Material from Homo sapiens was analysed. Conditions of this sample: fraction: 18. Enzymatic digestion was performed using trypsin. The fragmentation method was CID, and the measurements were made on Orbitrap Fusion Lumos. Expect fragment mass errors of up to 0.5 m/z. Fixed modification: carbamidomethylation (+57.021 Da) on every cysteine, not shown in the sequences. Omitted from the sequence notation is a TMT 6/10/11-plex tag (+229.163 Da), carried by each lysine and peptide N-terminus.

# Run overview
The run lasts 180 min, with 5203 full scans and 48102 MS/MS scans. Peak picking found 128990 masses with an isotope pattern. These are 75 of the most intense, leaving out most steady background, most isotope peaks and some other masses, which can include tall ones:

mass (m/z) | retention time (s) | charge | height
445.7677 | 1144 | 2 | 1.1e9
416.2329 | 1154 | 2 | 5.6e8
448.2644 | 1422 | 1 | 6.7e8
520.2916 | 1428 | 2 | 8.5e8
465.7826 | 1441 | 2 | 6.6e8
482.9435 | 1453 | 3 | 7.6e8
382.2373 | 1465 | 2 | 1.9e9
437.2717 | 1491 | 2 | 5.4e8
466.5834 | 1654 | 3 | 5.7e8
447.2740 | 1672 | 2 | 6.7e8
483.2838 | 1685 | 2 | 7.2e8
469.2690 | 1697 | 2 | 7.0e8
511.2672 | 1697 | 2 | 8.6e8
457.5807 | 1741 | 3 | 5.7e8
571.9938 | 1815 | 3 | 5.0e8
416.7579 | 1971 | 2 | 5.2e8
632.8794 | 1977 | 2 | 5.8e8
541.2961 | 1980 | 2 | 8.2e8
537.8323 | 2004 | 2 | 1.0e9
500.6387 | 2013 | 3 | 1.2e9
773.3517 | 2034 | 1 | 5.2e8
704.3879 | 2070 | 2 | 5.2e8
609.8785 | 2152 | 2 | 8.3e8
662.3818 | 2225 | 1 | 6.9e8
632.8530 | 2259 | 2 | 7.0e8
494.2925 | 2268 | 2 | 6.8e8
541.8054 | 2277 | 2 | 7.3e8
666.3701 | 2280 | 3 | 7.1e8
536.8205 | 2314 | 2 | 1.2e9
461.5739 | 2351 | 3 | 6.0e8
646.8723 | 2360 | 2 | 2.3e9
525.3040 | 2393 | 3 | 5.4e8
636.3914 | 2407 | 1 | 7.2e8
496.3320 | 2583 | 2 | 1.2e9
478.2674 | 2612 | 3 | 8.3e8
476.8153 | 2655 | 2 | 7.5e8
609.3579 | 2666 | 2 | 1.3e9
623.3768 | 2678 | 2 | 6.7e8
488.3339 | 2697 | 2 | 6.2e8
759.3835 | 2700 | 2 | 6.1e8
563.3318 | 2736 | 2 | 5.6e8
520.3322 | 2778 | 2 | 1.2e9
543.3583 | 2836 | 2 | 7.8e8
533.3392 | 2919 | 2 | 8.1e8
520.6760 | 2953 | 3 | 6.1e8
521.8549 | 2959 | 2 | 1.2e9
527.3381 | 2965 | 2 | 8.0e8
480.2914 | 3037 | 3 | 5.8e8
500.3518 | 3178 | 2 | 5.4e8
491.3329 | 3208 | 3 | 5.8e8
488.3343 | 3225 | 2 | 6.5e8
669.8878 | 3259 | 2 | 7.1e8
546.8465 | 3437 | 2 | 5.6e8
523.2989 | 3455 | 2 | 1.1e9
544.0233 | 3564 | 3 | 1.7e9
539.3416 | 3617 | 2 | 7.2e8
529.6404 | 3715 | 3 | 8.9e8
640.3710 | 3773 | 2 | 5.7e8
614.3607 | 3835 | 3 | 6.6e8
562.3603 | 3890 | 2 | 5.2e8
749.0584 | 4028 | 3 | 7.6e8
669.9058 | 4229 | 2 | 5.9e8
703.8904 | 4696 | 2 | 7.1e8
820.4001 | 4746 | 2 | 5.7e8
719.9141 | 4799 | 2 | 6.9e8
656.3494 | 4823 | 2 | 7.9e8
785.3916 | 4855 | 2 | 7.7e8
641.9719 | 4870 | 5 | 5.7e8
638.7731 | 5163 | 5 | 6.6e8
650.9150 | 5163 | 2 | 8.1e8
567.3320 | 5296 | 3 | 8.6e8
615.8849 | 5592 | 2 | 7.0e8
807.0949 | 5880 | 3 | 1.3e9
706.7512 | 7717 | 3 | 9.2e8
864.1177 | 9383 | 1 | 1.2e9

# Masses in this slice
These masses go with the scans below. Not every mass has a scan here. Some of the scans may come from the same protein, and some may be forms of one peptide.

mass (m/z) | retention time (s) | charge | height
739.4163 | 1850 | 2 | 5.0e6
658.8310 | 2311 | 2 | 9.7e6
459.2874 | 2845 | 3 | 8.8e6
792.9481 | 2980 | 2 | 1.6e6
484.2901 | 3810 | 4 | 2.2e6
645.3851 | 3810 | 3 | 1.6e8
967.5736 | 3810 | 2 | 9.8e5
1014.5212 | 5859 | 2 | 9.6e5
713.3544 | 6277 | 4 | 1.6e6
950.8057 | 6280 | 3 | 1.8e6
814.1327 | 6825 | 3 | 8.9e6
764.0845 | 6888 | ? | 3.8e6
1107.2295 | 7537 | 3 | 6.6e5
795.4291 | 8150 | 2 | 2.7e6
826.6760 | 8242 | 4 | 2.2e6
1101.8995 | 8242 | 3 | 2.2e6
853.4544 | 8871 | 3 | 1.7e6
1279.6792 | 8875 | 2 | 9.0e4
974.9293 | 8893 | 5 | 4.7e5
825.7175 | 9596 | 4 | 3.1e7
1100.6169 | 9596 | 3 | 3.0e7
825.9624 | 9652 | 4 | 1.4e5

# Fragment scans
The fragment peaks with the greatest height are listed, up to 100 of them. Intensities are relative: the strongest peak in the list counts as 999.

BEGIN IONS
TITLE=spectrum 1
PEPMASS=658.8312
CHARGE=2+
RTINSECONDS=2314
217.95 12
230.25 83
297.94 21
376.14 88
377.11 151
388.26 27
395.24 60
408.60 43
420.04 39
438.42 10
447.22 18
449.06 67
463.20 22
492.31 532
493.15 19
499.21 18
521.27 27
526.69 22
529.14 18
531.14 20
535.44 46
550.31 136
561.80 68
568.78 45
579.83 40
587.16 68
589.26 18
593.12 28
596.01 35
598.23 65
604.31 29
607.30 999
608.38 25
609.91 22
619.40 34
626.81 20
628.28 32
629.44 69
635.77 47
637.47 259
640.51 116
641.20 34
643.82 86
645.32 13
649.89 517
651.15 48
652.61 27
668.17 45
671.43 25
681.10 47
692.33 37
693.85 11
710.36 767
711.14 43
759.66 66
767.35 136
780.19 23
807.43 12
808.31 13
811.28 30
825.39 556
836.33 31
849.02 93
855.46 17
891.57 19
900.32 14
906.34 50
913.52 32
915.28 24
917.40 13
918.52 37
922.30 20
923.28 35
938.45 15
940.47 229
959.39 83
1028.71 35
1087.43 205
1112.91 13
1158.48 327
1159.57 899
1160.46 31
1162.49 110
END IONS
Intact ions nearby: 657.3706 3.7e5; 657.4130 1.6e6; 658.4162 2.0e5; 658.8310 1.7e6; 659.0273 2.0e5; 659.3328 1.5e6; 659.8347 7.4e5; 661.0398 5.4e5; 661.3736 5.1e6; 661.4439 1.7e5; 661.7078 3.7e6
Annotation:
  376.14 y_1 +K
  463.20 y_2 +S
  550.31 y_3 +S
  710.36 y_4 +C
  825.39 y_5 +D
  940.47 y_6 +D
  377.11 b_1 +F
  492.31 b_2 +D
  607.30 b_3 +D
  767.35 b_4 +C
  692.33 y_4-H2O
  807.43 y_5-H2O
  589.26 b_3-H2O
  836.33 b_5-H2O
  649.89 parent-H2O++
  493.15 b_2 isotope
  608.38 b_3 isotope
Sequence: FDDCSSK (firm)
Protein: Probable ATP-dependent RNA helicase DHX40 (DHX40, Q8IX18)

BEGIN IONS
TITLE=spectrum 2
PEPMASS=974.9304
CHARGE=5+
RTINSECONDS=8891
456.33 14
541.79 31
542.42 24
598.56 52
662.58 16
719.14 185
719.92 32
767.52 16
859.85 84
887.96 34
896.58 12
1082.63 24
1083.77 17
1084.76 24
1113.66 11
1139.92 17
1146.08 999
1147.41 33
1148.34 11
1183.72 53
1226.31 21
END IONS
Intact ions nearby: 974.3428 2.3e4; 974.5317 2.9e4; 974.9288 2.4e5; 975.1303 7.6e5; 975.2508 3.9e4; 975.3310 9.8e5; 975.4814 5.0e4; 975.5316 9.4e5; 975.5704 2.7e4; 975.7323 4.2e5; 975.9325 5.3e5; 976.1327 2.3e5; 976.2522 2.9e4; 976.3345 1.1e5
Annotation:
  1084.76 y_7
  542.42 b_3 +AQI
  859.85 b_14++
Sequence: AQILELPYAGDVSMFLLLPDEIADVSTGLELLESEITYDK via the M+1 peak (tentative)
Protein: Plasminogen activator inhibitor 2 (SERPINB2, P05120), if the peptide is right

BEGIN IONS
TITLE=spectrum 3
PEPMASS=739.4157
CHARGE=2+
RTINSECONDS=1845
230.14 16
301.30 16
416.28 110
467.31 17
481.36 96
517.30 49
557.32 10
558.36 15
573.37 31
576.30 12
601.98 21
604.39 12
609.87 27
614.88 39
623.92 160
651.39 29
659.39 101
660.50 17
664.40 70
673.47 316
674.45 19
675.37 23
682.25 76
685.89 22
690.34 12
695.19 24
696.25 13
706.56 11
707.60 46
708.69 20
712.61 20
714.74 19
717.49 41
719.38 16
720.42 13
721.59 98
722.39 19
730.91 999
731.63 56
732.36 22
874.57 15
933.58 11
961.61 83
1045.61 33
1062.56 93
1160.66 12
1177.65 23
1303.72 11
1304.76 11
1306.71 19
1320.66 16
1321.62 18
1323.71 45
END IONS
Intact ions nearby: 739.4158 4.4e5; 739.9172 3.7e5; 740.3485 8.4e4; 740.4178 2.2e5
Annotation:
  1062.56 y_8
  1177.65 y_9 +D
  416.28 b_2 +AD
  604.39 b_4 +TS
  573.37 b_7++ +KPS
  623.92 b_8++ +T
  673.47 b_9++ +V
  1045.61 y_8-NH3
  481.36 y_7++ or b_5++
  961.61 y_7 or b_5
  730.91 parent-H2O++
Sequence: ADTSKPSTVN (good)
Protein: Adhesion G protein-coupled receptor E2 (ADGRE2, Q9UHX3)

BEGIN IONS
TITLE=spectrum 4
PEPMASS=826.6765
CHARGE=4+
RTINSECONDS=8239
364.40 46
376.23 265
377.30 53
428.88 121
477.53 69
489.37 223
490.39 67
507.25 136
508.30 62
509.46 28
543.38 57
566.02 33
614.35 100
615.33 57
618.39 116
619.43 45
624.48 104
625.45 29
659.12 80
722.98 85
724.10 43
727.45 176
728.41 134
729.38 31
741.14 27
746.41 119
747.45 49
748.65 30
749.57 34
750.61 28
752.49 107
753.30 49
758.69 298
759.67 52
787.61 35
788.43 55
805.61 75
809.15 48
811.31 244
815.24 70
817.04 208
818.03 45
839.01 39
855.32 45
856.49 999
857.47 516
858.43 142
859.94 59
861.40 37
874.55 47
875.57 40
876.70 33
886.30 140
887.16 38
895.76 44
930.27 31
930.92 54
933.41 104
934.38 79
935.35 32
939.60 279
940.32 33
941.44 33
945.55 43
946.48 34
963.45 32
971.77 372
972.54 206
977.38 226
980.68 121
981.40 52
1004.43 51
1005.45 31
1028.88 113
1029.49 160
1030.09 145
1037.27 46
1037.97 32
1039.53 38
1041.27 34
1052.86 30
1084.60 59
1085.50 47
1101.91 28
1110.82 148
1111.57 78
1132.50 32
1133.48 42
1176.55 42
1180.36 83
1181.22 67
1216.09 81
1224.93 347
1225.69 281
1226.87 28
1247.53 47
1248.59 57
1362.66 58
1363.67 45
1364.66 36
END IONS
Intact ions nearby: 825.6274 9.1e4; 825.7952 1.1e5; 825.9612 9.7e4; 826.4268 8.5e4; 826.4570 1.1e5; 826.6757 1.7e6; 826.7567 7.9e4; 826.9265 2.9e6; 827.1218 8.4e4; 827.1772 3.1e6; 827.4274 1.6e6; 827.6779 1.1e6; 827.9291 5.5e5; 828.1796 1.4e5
Annotation:
  376.23 y_1 +K
  489.37 y_2 +L
  618.39 y_3 +E
  746.41 y_4 +Q
  874.55 y_5 +Q
  945.55 y_6 +A
  659.12 y_10++
  722.98 y_11++ +Q
  971.77 y_16++
  1029.49 y_17++ +D
  1110.82 y_18++ +Y
  1224.93 y_20++ +PM
  543.38 b_3 +ALE
  614.35 b_4 +A
  727.45 b_5 +L
  856.49 b_6 +E
  1084.60 b_8 +PM
  624.48 b_9++ +Y
  1362.66 b_10 +D
  1180.36 b_20++
  428.88 b_6++ or y_5-H2O++
  377.30 y_1 isotope
  490.39 y_2 isotope
  619.43 y_3 isotope
  747.45 y_4 isotope
  857.47 b_6 isotope
  1085.50 b_8 isotope
  1363.67 b_10 isotope
Sequence: ALEALEPMYDPDTLAQDANAAQQELK (firm)
Protein: General transcription factor 3C polypeptide 3 (GTF3C3, Q9Y5Q9)

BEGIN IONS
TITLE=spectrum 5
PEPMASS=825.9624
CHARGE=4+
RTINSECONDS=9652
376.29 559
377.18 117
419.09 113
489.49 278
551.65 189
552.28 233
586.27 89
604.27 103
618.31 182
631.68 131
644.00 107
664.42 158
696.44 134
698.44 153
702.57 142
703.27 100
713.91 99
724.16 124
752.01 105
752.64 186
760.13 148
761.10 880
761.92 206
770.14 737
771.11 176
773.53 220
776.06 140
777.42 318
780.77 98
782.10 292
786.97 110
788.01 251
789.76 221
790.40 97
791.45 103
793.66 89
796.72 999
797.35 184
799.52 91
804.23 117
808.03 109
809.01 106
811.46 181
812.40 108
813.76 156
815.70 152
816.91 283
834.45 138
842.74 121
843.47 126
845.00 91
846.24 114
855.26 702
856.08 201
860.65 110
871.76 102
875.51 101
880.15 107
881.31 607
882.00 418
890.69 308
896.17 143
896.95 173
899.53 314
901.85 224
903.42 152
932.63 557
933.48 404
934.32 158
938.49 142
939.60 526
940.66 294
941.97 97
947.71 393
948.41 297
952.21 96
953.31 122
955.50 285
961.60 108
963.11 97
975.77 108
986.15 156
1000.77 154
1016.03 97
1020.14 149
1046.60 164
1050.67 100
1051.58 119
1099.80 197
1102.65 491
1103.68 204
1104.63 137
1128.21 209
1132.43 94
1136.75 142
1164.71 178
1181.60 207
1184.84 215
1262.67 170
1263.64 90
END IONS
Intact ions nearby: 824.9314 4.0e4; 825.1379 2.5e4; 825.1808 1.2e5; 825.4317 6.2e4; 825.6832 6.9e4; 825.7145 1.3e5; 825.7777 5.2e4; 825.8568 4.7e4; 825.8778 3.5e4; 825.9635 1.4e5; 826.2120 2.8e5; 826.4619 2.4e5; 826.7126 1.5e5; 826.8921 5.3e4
Annotation:
  376.29 y_1 +K
  489.49 y_2 +L
  875.51 y_5 +EQE
  932.63 y_6 +G
  770.14 y_12++
  855.26 y_14++ +GI
  890.69 y_15++ +A
  1099.80 y_18++ +CEE
  698.44 b_4
  811.46 b_5 +L
  939.60 b_6 +Q
  1102.65 b_7 +Y
  1262.67 b_8 +C
  881.31 b_13++
  1128.21 b_18++
  1184.84 b_19++ +I
  761.10 y_12-H2O++ or b_10++
  377.18 y_1 isotope
  812.40 b_5 isotope
  933.48 y_6 isotope
  940.66 b_6 isotope
  1103.68 b_7 isotope
  1263.64 b_8 isotope
Sequence: LLNQLQYCEEAGIPLVAIIGEQELK via the M+1 peak (good)
Protein: Histidine--tRNA ligase, cytoplasmic (HARS1, P12081)

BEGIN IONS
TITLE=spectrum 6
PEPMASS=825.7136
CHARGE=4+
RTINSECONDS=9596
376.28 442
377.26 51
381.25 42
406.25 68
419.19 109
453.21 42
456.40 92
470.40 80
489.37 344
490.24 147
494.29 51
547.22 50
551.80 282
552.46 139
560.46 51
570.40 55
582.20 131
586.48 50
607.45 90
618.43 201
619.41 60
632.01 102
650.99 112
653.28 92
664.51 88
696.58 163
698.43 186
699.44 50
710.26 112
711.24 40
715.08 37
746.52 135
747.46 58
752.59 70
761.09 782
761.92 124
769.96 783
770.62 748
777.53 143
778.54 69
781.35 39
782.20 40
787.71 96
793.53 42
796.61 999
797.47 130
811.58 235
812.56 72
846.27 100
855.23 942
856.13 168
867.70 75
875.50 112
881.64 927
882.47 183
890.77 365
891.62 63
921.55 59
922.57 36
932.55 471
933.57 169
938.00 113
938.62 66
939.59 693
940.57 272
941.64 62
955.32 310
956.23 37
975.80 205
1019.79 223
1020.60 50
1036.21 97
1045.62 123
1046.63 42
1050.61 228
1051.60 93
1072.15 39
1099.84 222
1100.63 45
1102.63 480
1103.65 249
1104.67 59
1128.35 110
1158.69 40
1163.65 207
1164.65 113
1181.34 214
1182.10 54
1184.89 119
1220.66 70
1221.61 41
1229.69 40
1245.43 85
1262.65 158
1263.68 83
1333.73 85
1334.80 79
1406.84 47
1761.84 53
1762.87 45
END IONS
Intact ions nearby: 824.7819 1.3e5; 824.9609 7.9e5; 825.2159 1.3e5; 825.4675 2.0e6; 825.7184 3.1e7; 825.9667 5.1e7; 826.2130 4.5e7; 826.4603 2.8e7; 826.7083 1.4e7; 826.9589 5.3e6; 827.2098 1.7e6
Annotation:
  376.28 y_1 +K
  489.37 y_2 +L
  618.43 y_3 +E
  746.52 y_4 +Q
  875.50 y_5 +E
  932.55 y_6 +G
  1045.62 y_7 +I
  1158.69 y_8 +I
  1229.69 y_9 +A
  769.96 y_12++ +PLV
  855.23 y_14++ +GI
  890.77 y_15++ +A
  955.32 y_16++ +E
  1019.79 y_17++ +E
  1099.84 y_18++ +C
  1181.34 y_19++ +Y
  1245.43 y_20++ +Q
  456.40 b_2 +LL
  570.40 b_3 +N
  698.43 b_4 +Q
  811.58 b_5 +L
  939.59 b_6 +Q
  470.40 b_6++
  1102.63 b_7 +Y
  551.80 b_7++
  1262.65 b_8 +C
  632.01 b_8++
  696.58 b_9++ +E
  796.61 b_11++ +EA
  1761.84 b_13 +GI
  881.64 b_13++
  1036.21 b_16++ +PLV
  1128.35 b_18++ +AI
  1184.89 b_19++ +I
  793.53 b_5-H2O
  761.09 b_10++ or y_12-H2O++
  377.26 y_1 isotope
  490.24 y_2 isotope
  619.41 y_3 isotope
  699.44 b_4 isotope
  747.46 y_4 isotope
  812.56 b_5 isotope
  933.57 y_6 isotope
  940.57 b_6 isotope
  1046.63 y_7 isotope
  1103.65 b_7 isotope
  1263.68 b_8 isotope
  1762.87 b_13 isotope
Sequence: LLNQLQYCEEAGIPLVAIIGEQELK (firm)
Protein: Histidine--tRNA ligase, cytoplasmic (HARS1, P12081)

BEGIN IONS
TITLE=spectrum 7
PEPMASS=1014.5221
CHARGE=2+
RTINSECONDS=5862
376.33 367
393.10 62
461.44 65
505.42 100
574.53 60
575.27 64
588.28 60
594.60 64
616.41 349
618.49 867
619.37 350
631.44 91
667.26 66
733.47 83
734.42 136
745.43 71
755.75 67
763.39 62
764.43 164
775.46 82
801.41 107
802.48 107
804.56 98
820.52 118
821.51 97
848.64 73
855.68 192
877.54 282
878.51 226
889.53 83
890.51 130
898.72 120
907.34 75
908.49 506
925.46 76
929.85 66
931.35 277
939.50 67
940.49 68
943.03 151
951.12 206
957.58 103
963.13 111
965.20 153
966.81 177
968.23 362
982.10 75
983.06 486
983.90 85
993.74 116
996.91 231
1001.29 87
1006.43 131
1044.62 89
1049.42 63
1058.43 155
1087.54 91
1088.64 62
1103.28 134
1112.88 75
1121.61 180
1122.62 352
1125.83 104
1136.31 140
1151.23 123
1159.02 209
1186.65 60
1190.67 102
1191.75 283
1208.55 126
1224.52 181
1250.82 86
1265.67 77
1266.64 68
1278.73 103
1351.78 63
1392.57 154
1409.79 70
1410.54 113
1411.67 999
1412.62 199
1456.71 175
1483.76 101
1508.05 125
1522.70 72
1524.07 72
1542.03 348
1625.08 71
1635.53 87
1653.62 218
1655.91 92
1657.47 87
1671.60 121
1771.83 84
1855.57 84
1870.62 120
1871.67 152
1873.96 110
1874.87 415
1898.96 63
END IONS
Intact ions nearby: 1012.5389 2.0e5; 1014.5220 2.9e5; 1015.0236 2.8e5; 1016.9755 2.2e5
Annotation:
  376.33 y_1 +K
  505.42 y_2 +E
  618.49 y_3 +L
  733.47 y_4 +D
  820.52 y_5 +S
  1265.67 y_9
  616.41 b_3 +EEQ
  763.39 b_4 +F
  877.54 b_5 +N
  1121.61 b_7 +ML
  1208.55 b_8 +S
  889.53 y_6-H2O
  890.51 y_6-NH3
  1522.70 y_11-H2O
  745.43 b_4-H2O
  1190.67 b_8-H2O
  1278.73 b_9-NH3
  588.28 a_3
  619.37 y_3 isotope
  1266.64 y_9 isotope
Sequence: EEQFNMLSSDLEK (firm)
Protein: CAP-Gly domain-containing linker protein 1 (CLIP1, P30622)

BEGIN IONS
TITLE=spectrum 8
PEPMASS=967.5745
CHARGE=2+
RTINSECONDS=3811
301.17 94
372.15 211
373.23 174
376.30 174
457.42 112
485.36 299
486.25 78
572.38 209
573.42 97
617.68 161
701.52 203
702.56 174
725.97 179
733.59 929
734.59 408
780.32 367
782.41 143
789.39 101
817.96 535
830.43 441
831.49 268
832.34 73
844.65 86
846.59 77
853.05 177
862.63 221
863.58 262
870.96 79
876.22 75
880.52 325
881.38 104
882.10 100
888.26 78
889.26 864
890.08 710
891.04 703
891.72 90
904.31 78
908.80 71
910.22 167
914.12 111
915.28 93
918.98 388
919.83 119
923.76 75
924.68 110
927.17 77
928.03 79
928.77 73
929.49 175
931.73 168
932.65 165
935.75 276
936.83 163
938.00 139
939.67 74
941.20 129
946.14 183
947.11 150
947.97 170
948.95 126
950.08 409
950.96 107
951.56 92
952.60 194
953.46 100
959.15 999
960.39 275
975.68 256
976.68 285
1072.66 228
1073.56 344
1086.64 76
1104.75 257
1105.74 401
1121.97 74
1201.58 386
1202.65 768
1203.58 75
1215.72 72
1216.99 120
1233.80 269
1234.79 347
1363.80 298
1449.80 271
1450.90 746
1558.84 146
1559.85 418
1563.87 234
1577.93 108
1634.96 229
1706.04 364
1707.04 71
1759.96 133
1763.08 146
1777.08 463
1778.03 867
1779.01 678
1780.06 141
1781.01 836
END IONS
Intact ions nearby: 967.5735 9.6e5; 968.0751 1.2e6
Annotation:
  376.30 y_1 +K
  733.59 y_2 +K
  862.63 y_3 +E
  975.68 y_4 +L
  1104.75 y_5 +E
  1233.80 y_6 +E
  1449.80 y_8 +SE
  817.96 y_10++ +AL
  301.17 b_1 +A
  372.15 b_2 +A
  485.36 b_3 +L
  572.38 b_4 +S
  701.52 b_5 +E
  830.43 b_6 +E
  1072.66 b_8 +EL
  1201.58 b_9 +E
  1558.84 b_10 +K
  844.65 y_3-H2O
  1086.64 y_5-H2O
  1215.72 y_6-H2O
  457.42 a_3
  486.25 b_3 isotope
  573.42 b_4 isotope
  734.59 y_2 isotope
  831.49 b_6 isotope
Sequence: AALSEEELEKK (firm)
Protein: Eukaryotic translation initiation factor 4 gamma 1 (EIF4G1, Q04637)

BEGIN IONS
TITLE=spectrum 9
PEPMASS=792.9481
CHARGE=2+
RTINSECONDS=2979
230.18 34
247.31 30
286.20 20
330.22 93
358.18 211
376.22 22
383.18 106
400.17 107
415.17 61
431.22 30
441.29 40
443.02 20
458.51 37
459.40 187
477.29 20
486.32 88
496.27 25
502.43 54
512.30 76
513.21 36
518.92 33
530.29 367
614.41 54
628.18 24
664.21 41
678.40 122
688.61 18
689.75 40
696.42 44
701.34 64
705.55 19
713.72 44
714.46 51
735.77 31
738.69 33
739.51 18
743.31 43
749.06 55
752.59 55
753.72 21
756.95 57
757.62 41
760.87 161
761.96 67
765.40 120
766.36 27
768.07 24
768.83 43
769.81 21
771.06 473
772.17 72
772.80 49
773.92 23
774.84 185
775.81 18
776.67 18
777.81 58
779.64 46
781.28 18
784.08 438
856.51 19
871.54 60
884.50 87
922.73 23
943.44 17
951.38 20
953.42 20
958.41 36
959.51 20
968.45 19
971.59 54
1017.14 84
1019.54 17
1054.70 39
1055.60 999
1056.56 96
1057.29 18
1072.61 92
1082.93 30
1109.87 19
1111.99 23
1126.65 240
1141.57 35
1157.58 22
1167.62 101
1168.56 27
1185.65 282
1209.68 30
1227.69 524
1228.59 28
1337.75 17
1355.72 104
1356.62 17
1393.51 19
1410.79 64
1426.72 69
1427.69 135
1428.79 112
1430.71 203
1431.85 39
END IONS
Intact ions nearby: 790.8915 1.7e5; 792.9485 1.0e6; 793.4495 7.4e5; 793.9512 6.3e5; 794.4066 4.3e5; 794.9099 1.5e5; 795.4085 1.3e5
Annotation:
  400.17 y_3 +PQR
  614.41 y_5 +TL
  701.34 y_6 +S
  871.54 y_8 +GL
  1055.60 y_10 +PS
  1126.65 y_11 +A
  1227.69 y_12 +T
  358.18 b_1 +Q
  459.40 b_2 +T
  530.29 b_3 +A
  714.46 b_5 +PS
  884.50 b_7 +GL
  971.59 b_8 +S
  1072.61 b_9 +T
  1185.65 b_10 +L
  1410.79 b_12 +PQ
  383.18 y_3-NH3
  496.27 y_4-NH3
  1209.68 y_12-H2O
  441.29 b_2-H2O
  512.30 b_3-H2O
  696.42 b_5-H2O
  1167.62 b_10-H2O
  330.22 a_1
  431.22 a_2
  502.43 a_3
  784.08 parent-H2O++
  1056.56 y_10 isotope
  1228.59 y_12 isotope
Sequence: QTAPSGLSTLPQR (firm)
Protein: Aurora kinase B (AURKB, Q96GD4)

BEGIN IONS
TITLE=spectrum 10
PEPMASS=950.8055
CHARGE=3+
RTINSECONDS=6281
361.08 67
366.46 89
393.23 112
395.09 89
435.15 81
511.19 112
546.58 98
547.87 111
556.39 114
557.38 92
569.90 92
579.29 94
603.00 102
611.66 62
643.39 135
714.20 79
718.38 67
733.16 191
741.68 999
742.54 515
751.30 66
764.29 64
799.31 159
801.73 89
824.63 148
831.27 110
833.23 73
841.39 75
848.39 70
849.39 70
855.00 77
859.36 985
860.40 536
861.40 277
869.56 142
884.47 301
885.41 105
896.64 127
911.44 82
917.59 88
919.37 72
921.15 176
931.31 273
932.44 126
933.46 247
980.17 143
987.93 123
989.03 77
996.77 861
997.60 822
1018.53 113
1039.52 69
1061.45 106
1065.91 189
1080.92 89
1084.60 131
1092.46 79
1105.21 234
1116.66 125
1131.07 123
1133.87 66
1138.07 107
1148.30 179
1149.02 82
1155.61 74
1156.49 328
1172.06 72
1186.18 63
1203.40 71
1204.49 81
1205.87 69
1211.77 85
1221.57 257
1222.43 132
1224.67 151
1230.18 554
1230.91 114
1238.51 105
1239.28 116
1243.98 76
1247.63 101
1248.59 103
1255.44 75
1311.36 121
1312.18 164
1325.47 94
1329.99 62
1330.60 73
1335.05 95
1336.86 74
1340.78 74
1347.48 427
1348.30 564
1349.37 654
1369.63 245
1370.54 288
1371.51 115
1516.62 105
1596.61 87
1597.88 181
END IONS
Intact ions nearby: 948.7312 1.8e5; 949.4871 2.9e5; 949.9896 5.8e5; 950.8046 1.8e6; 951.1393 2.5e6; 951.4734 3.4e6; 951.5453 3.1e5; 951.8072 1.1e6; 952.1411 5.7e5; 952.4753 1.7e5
Annotation:
  1092.46 y_7
  1221.57 y_8 +E
  741.68 y_10++ +FL
  1596.61 y_11 +D
  799.31 y_11++
  848.39 y_12++ +V
  996.77 y_15++ +PQA
  1061.45 y_16++ +E
  1148.30 y_18++ +SS
  393.23 b_1 +Y
  556.39 b_2 +Y
  643.39 b_3 +S
  859.36 b_5 +SE
  1084.60 b_7 +PQ
  1155.61 b_8 +A
  1369.63 b_10 +VD
  1516.62 b_11 +F
  1238.51 b_19++
  1204.49 y_8-NH3
  841.39 b_5-H2O
  860.40 b_5 isotope
  1222.43 y_8 isotope
Sequence: YYSSEPQAVDFLECAEEARK (firm)
Protein: Plasminogen activator inhibitor 2 (SERPINB2, P05120)

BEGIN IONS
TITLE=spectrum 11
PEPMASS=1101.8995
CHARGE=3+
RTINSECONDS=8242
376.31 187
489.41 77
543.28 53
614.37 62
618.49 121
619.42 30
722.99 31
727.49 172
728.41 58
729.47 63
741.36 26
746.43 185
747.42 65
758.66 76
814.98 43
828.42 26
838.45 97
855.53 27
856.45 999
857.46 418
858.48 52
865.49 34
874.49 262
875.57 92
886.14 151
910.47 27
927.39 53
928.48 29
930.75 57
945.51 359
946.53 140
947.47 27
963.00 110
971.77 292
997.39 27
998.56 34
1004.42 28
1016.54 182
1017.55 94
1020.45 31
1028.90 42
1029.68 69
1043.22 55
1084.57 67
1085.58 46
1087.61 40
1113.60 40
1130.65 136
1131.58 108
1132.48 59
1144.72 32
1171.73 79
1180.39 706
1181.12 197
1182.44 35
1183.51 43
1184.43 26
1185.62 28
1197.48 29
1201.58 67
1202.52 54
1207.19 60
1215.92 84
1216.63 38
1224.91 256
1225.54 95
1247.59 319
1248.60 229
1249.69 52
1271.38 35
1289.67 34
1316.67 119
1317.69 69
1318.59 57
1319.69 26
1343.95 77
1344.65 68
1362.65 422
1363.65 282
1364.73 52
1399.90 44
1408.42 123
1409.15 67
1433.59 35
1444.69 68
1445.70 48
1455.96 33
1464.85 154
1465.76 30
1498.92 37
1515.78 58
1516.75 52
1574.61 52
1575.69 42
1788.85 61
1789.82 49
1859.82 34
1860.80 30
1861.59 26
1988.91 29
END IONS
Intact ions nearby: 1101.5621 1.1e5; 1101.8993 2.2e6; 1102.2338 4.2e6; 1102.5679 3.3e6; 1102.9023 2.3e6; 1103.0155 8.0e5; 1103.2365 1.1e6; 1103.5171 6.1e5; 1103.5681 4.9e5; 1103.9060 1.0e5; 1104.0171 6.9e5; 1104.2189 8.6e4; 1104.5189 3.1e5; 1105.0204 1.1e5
The same neutral mass as scan 4, at another charge and at about the same time. The peaks in common include that scan's y_2, y_3, y_4, y_5, y_6, y_11++, y_16++ and y_20++.
Annotation:
  376.31 y_1 +K
  489.41 y_2 +L
  618.49 y_3 +E
  746.43 y_4 +Q
  874.49 y_5 +Q
  945.51 y_6 +A
  1016.54 y_7 +A
  1130.65 y_8 +N
  1201.58 y_9 +A
  1316.67 y_10 +D
  1444.69 y_11 +Q
  722.99 y_11++
  1515.78 y_12 +A
  814.98 y_13++ +L
  865.49 y_14++ +T
  971.77 y_16++ +PD
  1028.90 y_17++ +D
  1224.91 y_20++ +PMY
  543.28 b_3 +ALE
  614.37 b_4 +A
  727.49 b_5 +L
  856.45 b_6 +E
  1084.57 b_8 +PM
  1247.59 b_9 +Y
  1362.65 b_10 +D
  1788.85 b_14
  1859.82 b_15 +A
  1087.61 b_18++ +QDA
  1144.72 b_19++ +N
  1180.39 b_20++ +A
  1408.42 b_24++
  1464.85 b_25++ +L
  729.47 y_4-NH3
  998.56 y_7-H2O
  1113.60 y_8-NH3
  1344.65 b_10-H2O
  886.14 b_14-H2O++
  838.45 b_6-H2O or b_13++
  619.42 y_3 isotope
  747.42 y_4 isotope
  857.46 b_6 isotope
  875.57 y_5 isotope
  946.53 y_6 isotope
  1017.55 y_7 isotope
  1085.58 b_8 isotope
  1131.58 y_8 isotope
  1202.52 y_9 isotope
  1248.60 b_9 isotope
  1317.69 y_10 isotope
  1363.65 b_10 isotope
  1516.75 y_12 isotope
  1789.82 b_14 isotope
  1860.80 b_15 isotope
Sequence: ALEALEPMYDPDTLAQDANAAQQELK (firm)
Protein: General transcription factor 3C polypeptide 3 (GTF3C3, Q9Y5Q9)

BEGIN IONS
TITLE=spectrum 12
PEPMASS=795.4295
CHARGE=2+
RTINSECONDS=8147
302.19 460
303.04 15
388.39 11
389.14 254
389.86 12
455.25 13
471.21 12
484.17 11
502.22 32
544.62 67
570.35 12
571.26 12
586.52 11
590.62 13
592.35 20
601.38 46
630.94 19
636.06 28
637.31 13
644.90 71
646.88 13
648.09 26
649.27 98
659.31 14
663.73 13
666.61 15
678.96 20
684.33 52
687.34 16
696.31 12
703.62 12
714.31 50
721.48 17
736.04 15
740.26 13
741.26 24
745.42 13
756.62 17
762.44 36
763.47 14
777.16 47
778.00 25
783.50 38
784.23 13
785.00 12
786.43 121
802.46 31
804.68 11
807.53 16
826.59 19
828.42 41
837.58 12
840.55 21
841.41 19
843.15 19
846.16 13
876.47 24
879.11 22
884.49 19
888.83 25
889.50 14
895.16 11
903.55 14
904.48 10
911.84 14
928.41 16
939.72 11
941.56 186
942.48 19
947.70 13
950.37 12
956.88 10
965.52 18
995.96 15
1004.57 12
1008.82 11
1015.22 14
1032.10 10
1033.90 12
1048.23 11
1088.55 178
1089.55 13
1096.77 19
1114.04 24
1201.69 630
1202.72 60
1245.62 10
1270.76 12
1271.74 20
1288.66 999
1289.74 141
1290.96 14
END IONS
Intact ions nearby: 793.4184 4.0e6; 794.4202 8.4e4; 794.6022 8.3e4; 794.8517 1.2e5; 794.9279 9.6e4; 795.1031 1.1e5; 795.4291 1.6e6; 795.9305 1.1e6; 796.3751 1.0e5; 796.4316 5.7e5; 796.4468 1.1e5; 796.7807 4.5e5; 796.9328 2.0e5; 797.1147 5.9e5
Annotation:
  302.19 y_2 +PW
  389.14 y_3 +S
  502.22 y_4 +L
  649.27 y_5 +F
  762.44 y_6 +L
  876.47 y_7 +N
  714.31 b_5
  828.42 b_6 +N
  941.56 b_7 +L
  1088.55 b_8 +F
  1201.69 b_9 +L
  1288.66 b_10 +S
  786.43 parent-H2O++
  763.47 y_6 isotope
  942.48 b_7 isotope
  1089.55 b_8 isotope
Sequence: ASPTQNLFLSPW (firm)
Protein: Plasminogen activator inhibitor 2 (SERPINB2, P05120)

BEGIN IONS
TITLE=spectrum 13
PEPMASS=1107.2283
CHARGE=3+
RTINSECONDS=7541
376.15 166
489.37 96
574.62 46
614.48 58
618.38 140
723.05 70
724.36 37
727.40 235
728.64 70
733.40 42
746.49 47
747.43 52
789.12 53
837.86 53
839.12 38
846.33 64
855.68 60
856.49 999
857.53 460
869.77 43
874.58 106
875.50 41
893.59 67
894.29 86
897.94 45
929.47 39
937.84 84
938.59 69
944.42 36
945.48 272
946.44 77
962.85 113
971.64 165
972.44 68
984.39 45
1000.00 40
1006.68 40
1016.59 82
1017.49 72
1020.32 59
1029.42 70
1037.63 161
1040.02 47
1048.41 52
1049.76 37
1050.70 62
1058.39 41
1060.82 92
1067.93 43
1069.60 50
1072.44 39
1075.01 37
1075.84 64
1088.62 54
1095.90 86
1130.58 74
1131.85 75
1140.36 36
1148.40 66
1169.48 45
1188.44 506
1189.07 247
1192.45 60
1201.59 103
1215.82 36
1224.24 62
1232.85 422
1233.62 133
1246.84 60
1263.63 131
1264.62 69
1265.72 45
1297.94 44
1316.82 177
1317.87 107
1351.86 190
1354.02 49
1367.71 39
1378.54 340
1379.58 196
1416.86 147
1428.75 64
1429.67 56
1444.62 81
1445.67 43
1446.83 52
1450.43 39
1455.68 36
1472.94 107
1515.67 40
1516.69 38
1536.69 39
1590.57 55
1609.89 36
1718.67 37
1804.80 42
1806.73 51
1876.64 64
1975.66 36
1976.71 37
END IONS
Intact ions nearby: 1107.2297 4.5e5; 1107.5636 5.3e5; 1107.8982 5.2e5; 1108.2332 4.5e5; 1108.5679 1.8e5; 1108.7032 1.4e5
Against scan 4, this peptide measures about 15.99 Da heavier. Shared peaks include that scan's b_6, y_1, y_2, y_3, y_4, y_5, y_6 and y_16++. Moved by the same mass, divided by the ion's charge: scan 4's b_10 to 1378.54, b_20++ to 1188.44, y_20++ to 1232.85.
Annotation:
  376.15 y_1 +K
  489.37 y_2 +L
  618.38 y_3 +E
  746.49 y_4 +Q
  874.58 y_5 +Q
  945.48 y_6 +A
  1016.59 y_7 +A
  1130.58 y_8 +N
  1201.59 y_9 +A
  1316.82 y_10 +D
  1444.62 y_11 +Q
  1515.67 y_12 +A
  971.64 y_16++
  1232.85 y_20++
  614.48 b_4
  727.40 b_5 +L
  856.49 b_6 +E
  1263.63 b_9 +PM[+15.9949]Y
  1378.54 b_10 +D
  1804.80 b_14
  1095.90 b_18++
  1188.44 b_20++ +NA
  1351.86 b_23++ +AQQ
  1472.94 b_25++ +EL
  962.85 y_16-H2O++ or y_16-NH3++
  857.53 b_6 isotope
  875.50 y_5 isotope
  946.44 y_6 isotope
  1264.62 b_9 isotope
  1317.87 y_10 isotope
  1379.58 b_10 isotope
  1445.67 y_11 isotope
  1516.69 y_12 isotope
Sequence: ALEALEPM[+15.9949]YDPDTLAQDANAAQQELK (firm)
Protein: General transcription factor 3C polypeptide 3 (GTF3C3, Q9Y5Q9)

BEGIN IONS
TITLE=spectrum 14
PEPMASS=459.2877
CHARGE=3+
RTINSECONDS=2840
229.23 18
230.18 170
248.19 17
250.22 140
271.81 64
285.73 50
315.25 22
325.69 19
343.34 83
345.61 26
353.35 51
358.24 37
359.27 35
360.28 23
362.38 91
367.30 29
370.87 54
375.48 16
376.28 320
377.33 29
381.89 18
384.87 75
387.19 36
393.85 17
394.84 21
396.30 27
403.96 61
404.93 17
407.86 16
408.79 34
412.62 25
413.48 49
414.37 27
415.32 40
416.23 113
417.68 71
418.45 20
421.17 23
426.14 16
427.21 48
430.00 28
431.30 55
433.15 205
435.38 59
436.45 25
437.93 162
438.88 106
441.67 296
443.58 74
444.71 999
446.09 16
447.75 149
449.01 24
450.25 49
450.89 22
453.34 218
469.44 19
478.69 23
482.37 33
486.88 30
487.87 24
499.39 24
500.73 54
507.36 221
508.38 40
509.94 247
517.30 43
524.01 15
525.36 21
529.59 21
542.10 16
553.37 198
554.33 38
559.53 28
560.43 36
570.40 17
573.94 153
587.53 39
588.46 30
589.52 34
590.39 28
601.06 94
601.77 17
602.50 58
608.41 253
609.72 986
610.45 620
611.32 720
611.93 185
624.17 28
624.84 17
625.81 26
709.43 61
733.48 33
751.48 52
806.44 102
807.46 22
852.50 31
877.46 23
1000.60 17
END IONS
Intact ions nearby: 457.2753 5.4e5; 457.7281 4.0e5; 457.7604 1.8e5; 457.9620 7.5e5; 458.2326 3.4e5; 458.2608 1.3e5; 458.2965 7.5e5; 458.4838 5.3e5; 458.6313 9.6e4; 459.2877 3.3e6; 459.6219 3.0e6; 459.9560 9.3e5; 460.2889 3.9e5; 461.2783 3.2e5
Annotation:
  376.28 y_1 +K
  507.36 y_2 +M
  608.41 y_3 +T
  709.43 y_4 +T
  806.44 y_5 +P
  877.46 y_6 +A
  517.30 y_7++ +R
  343.34 b_1 +I
  499.39 b_2 +R
  250.22 b_2++
  1000.60 b_7
  482.37 b_2-NH3
  553.37 b_3-NH3
  315.25 a_1
  453.34 parent-H2O+++
  377.33 y_1 isotope
  554.33 b_3-NH3 isotope
  807.46 y_5 isotope
Sequence: IRAPTTMK (firm)
Protein: Signal recognition particle receptor subunit alpha (SRPRA, P08240)

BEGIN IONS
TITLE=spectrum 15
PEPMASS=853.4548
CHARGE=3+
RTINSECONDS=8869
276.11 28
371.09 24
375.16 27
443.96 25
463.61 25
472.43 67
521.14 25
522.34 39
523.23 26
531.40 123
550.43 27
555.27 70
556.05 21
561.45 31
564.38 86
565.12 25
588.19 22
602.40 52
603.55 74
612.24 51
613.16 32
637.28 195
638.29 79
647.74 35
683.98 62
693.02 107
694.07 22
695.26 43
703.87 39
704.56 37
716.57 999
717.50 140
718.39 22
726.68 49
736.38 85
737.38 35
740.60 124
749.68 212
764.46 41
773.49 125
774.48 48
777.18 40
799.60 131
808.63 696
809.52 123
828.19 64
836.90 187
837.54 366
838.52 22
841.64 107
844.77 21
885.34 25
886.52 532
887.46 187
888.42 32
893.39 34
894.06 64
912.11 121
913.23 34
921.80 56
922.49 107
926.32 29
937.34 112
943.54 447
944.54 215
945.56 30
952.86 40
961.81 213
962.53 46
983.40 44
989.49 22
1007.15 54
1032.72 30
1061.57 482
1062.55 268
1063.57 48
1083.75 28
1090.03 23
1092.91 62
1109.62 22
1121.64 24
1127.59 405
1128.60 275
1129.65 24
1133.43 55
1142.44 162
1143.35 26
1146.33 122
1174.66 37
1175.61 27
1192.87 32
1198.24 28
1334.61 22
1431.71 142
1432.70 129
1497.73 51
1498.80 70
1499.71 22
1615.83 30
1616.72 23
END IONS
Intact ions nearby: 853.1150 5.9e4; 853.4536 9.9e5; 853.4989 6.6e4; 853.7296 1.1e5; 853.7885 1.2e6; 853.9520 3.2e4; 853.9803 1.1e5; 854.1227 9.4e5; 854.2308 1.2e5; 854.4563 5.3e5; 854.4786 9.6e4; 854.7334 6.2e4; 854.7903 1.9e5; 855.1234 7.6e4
Annotation:
  276.11 y_2 +TR
  375.16 y_3 +V
  522.34 y_4 +F
  637.28 y_5 +D
  736.38 y_6 +V
  1061.57 y_9 +PDL
  531.40 y_9++
  1174.66 y_10 +L
  1334.61 y_11 +C
  1431.71 y_12 +P
  716.57 y_12++
  1615.83 y_14 +PS
  808.63 y_14++
  836.90 y_15++ +G
  893.39 y_16++ +L
  773.49 b_6
  886.52 b_7 +L
  943.54 b_8 +G
  1127.59 b_10 +PS
  564.38 b_10++
  693.02 b_12++ +PC
  1497.73 b_13 +L
  749.68 b_13++
  912.11 b_16++ +PDL
  961.81 b_17++ +V
  1142.44 b_20++ +DFV
  799.60 y_14-H2O++
  1109.62 b_10-H2O
  740.60 b_13-H2O++
  638.29 y_5 isotope
  737.38 y_6 isotope
  774.48 b_6 isotope
  887.46 b_7 isotope
  944.54 b_8 isotope
  1062.55 y_9 isotope
  1128.60 b_10 isotope
  1175.61 y_10 isotope
  1432.70 y_12 isotope
  1616.72 y_14 isotope
Sequence: TINSAGLGPSPCLPDLVDFVTR (firm)
Protein: Zinc finger protein 318 (ZNF318, Q5VUA4)

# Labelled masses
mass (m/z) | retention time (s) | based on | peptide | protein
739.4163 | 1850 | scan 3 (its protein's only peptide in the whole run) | ADTSKPSTVN | ADGRE2 (rests on one peptide)
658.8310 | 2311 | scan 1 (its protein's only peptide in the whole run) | FDDCSSK | DHX40 (rests on one peptide)
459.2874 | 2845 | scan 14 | IRAPTTMK | SRPRA
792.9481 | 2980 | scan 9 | QTAPSGLSTLPQR | AURKB
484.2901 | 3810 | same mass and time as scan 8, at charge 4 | AALSEEELEKK | EIF4G1
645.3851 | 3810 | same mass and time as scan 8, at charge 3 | AALSEEELEKK | EIF4G1
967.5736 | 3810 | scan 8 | AALSEEELEKK | EIF4G1
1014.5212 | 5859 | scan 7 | EEQFNMLSSDLEK | CLIP1
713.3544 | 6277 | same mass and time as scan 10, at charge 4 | YYSSEPQAVDFLECAEEARK | SERPINB2
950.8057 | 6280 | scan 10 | YYSSEPQAVDFLECAEEARK | SERPINB2
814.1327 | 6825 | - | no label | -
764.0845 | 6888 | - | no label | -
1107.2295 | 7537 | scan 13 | ALEALEPM[+15.9949]YDPDTLAQDANAAQQELK | GTF3C3
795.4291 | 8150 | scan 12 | ASPTQNLFLSPW | SERPINB2
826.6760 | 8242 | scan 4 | ALEALEPMYDPDTLAQDANAAQQELK | GTF3C3
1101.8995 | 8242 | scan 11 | ALEALEPMYDPDTLAQDANAAQQELK | GTF3C3
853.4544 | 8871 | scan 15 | TINSAGLGPSPCLPDLVDFVTR | ZNF318
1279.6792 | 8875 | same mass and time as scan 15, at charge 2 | TINSAGLGPSPCLPDLVDFVTR | ZNF318
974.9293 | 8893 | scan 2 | AQILELPYAGDVSMFLLLPDEIADVSTGLELLESEITYDK via the M+1 peak (uncertain) | SERPINB2, if the peptide is right
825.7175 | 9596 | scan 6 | LLNQLQYCEEAGIPLVAIIGEQELK | HARS1
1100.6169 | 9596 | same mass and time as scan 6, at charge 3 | LLNQLQYCEEAGIPLVAIIGEQELK | HARS1
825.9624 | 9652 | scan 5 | LLNQLQYCEEAGIPLVAIIGEQELK via the M+1 peak | HARS1

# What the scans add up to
- Scans 10 and 12: 2 peptides of Plasminogen activator inhibitor 2 (SERPINB2, P05120). These scans cover residues 22-33 and 148-167 of its 415 residues. Scan 2 may belong here too.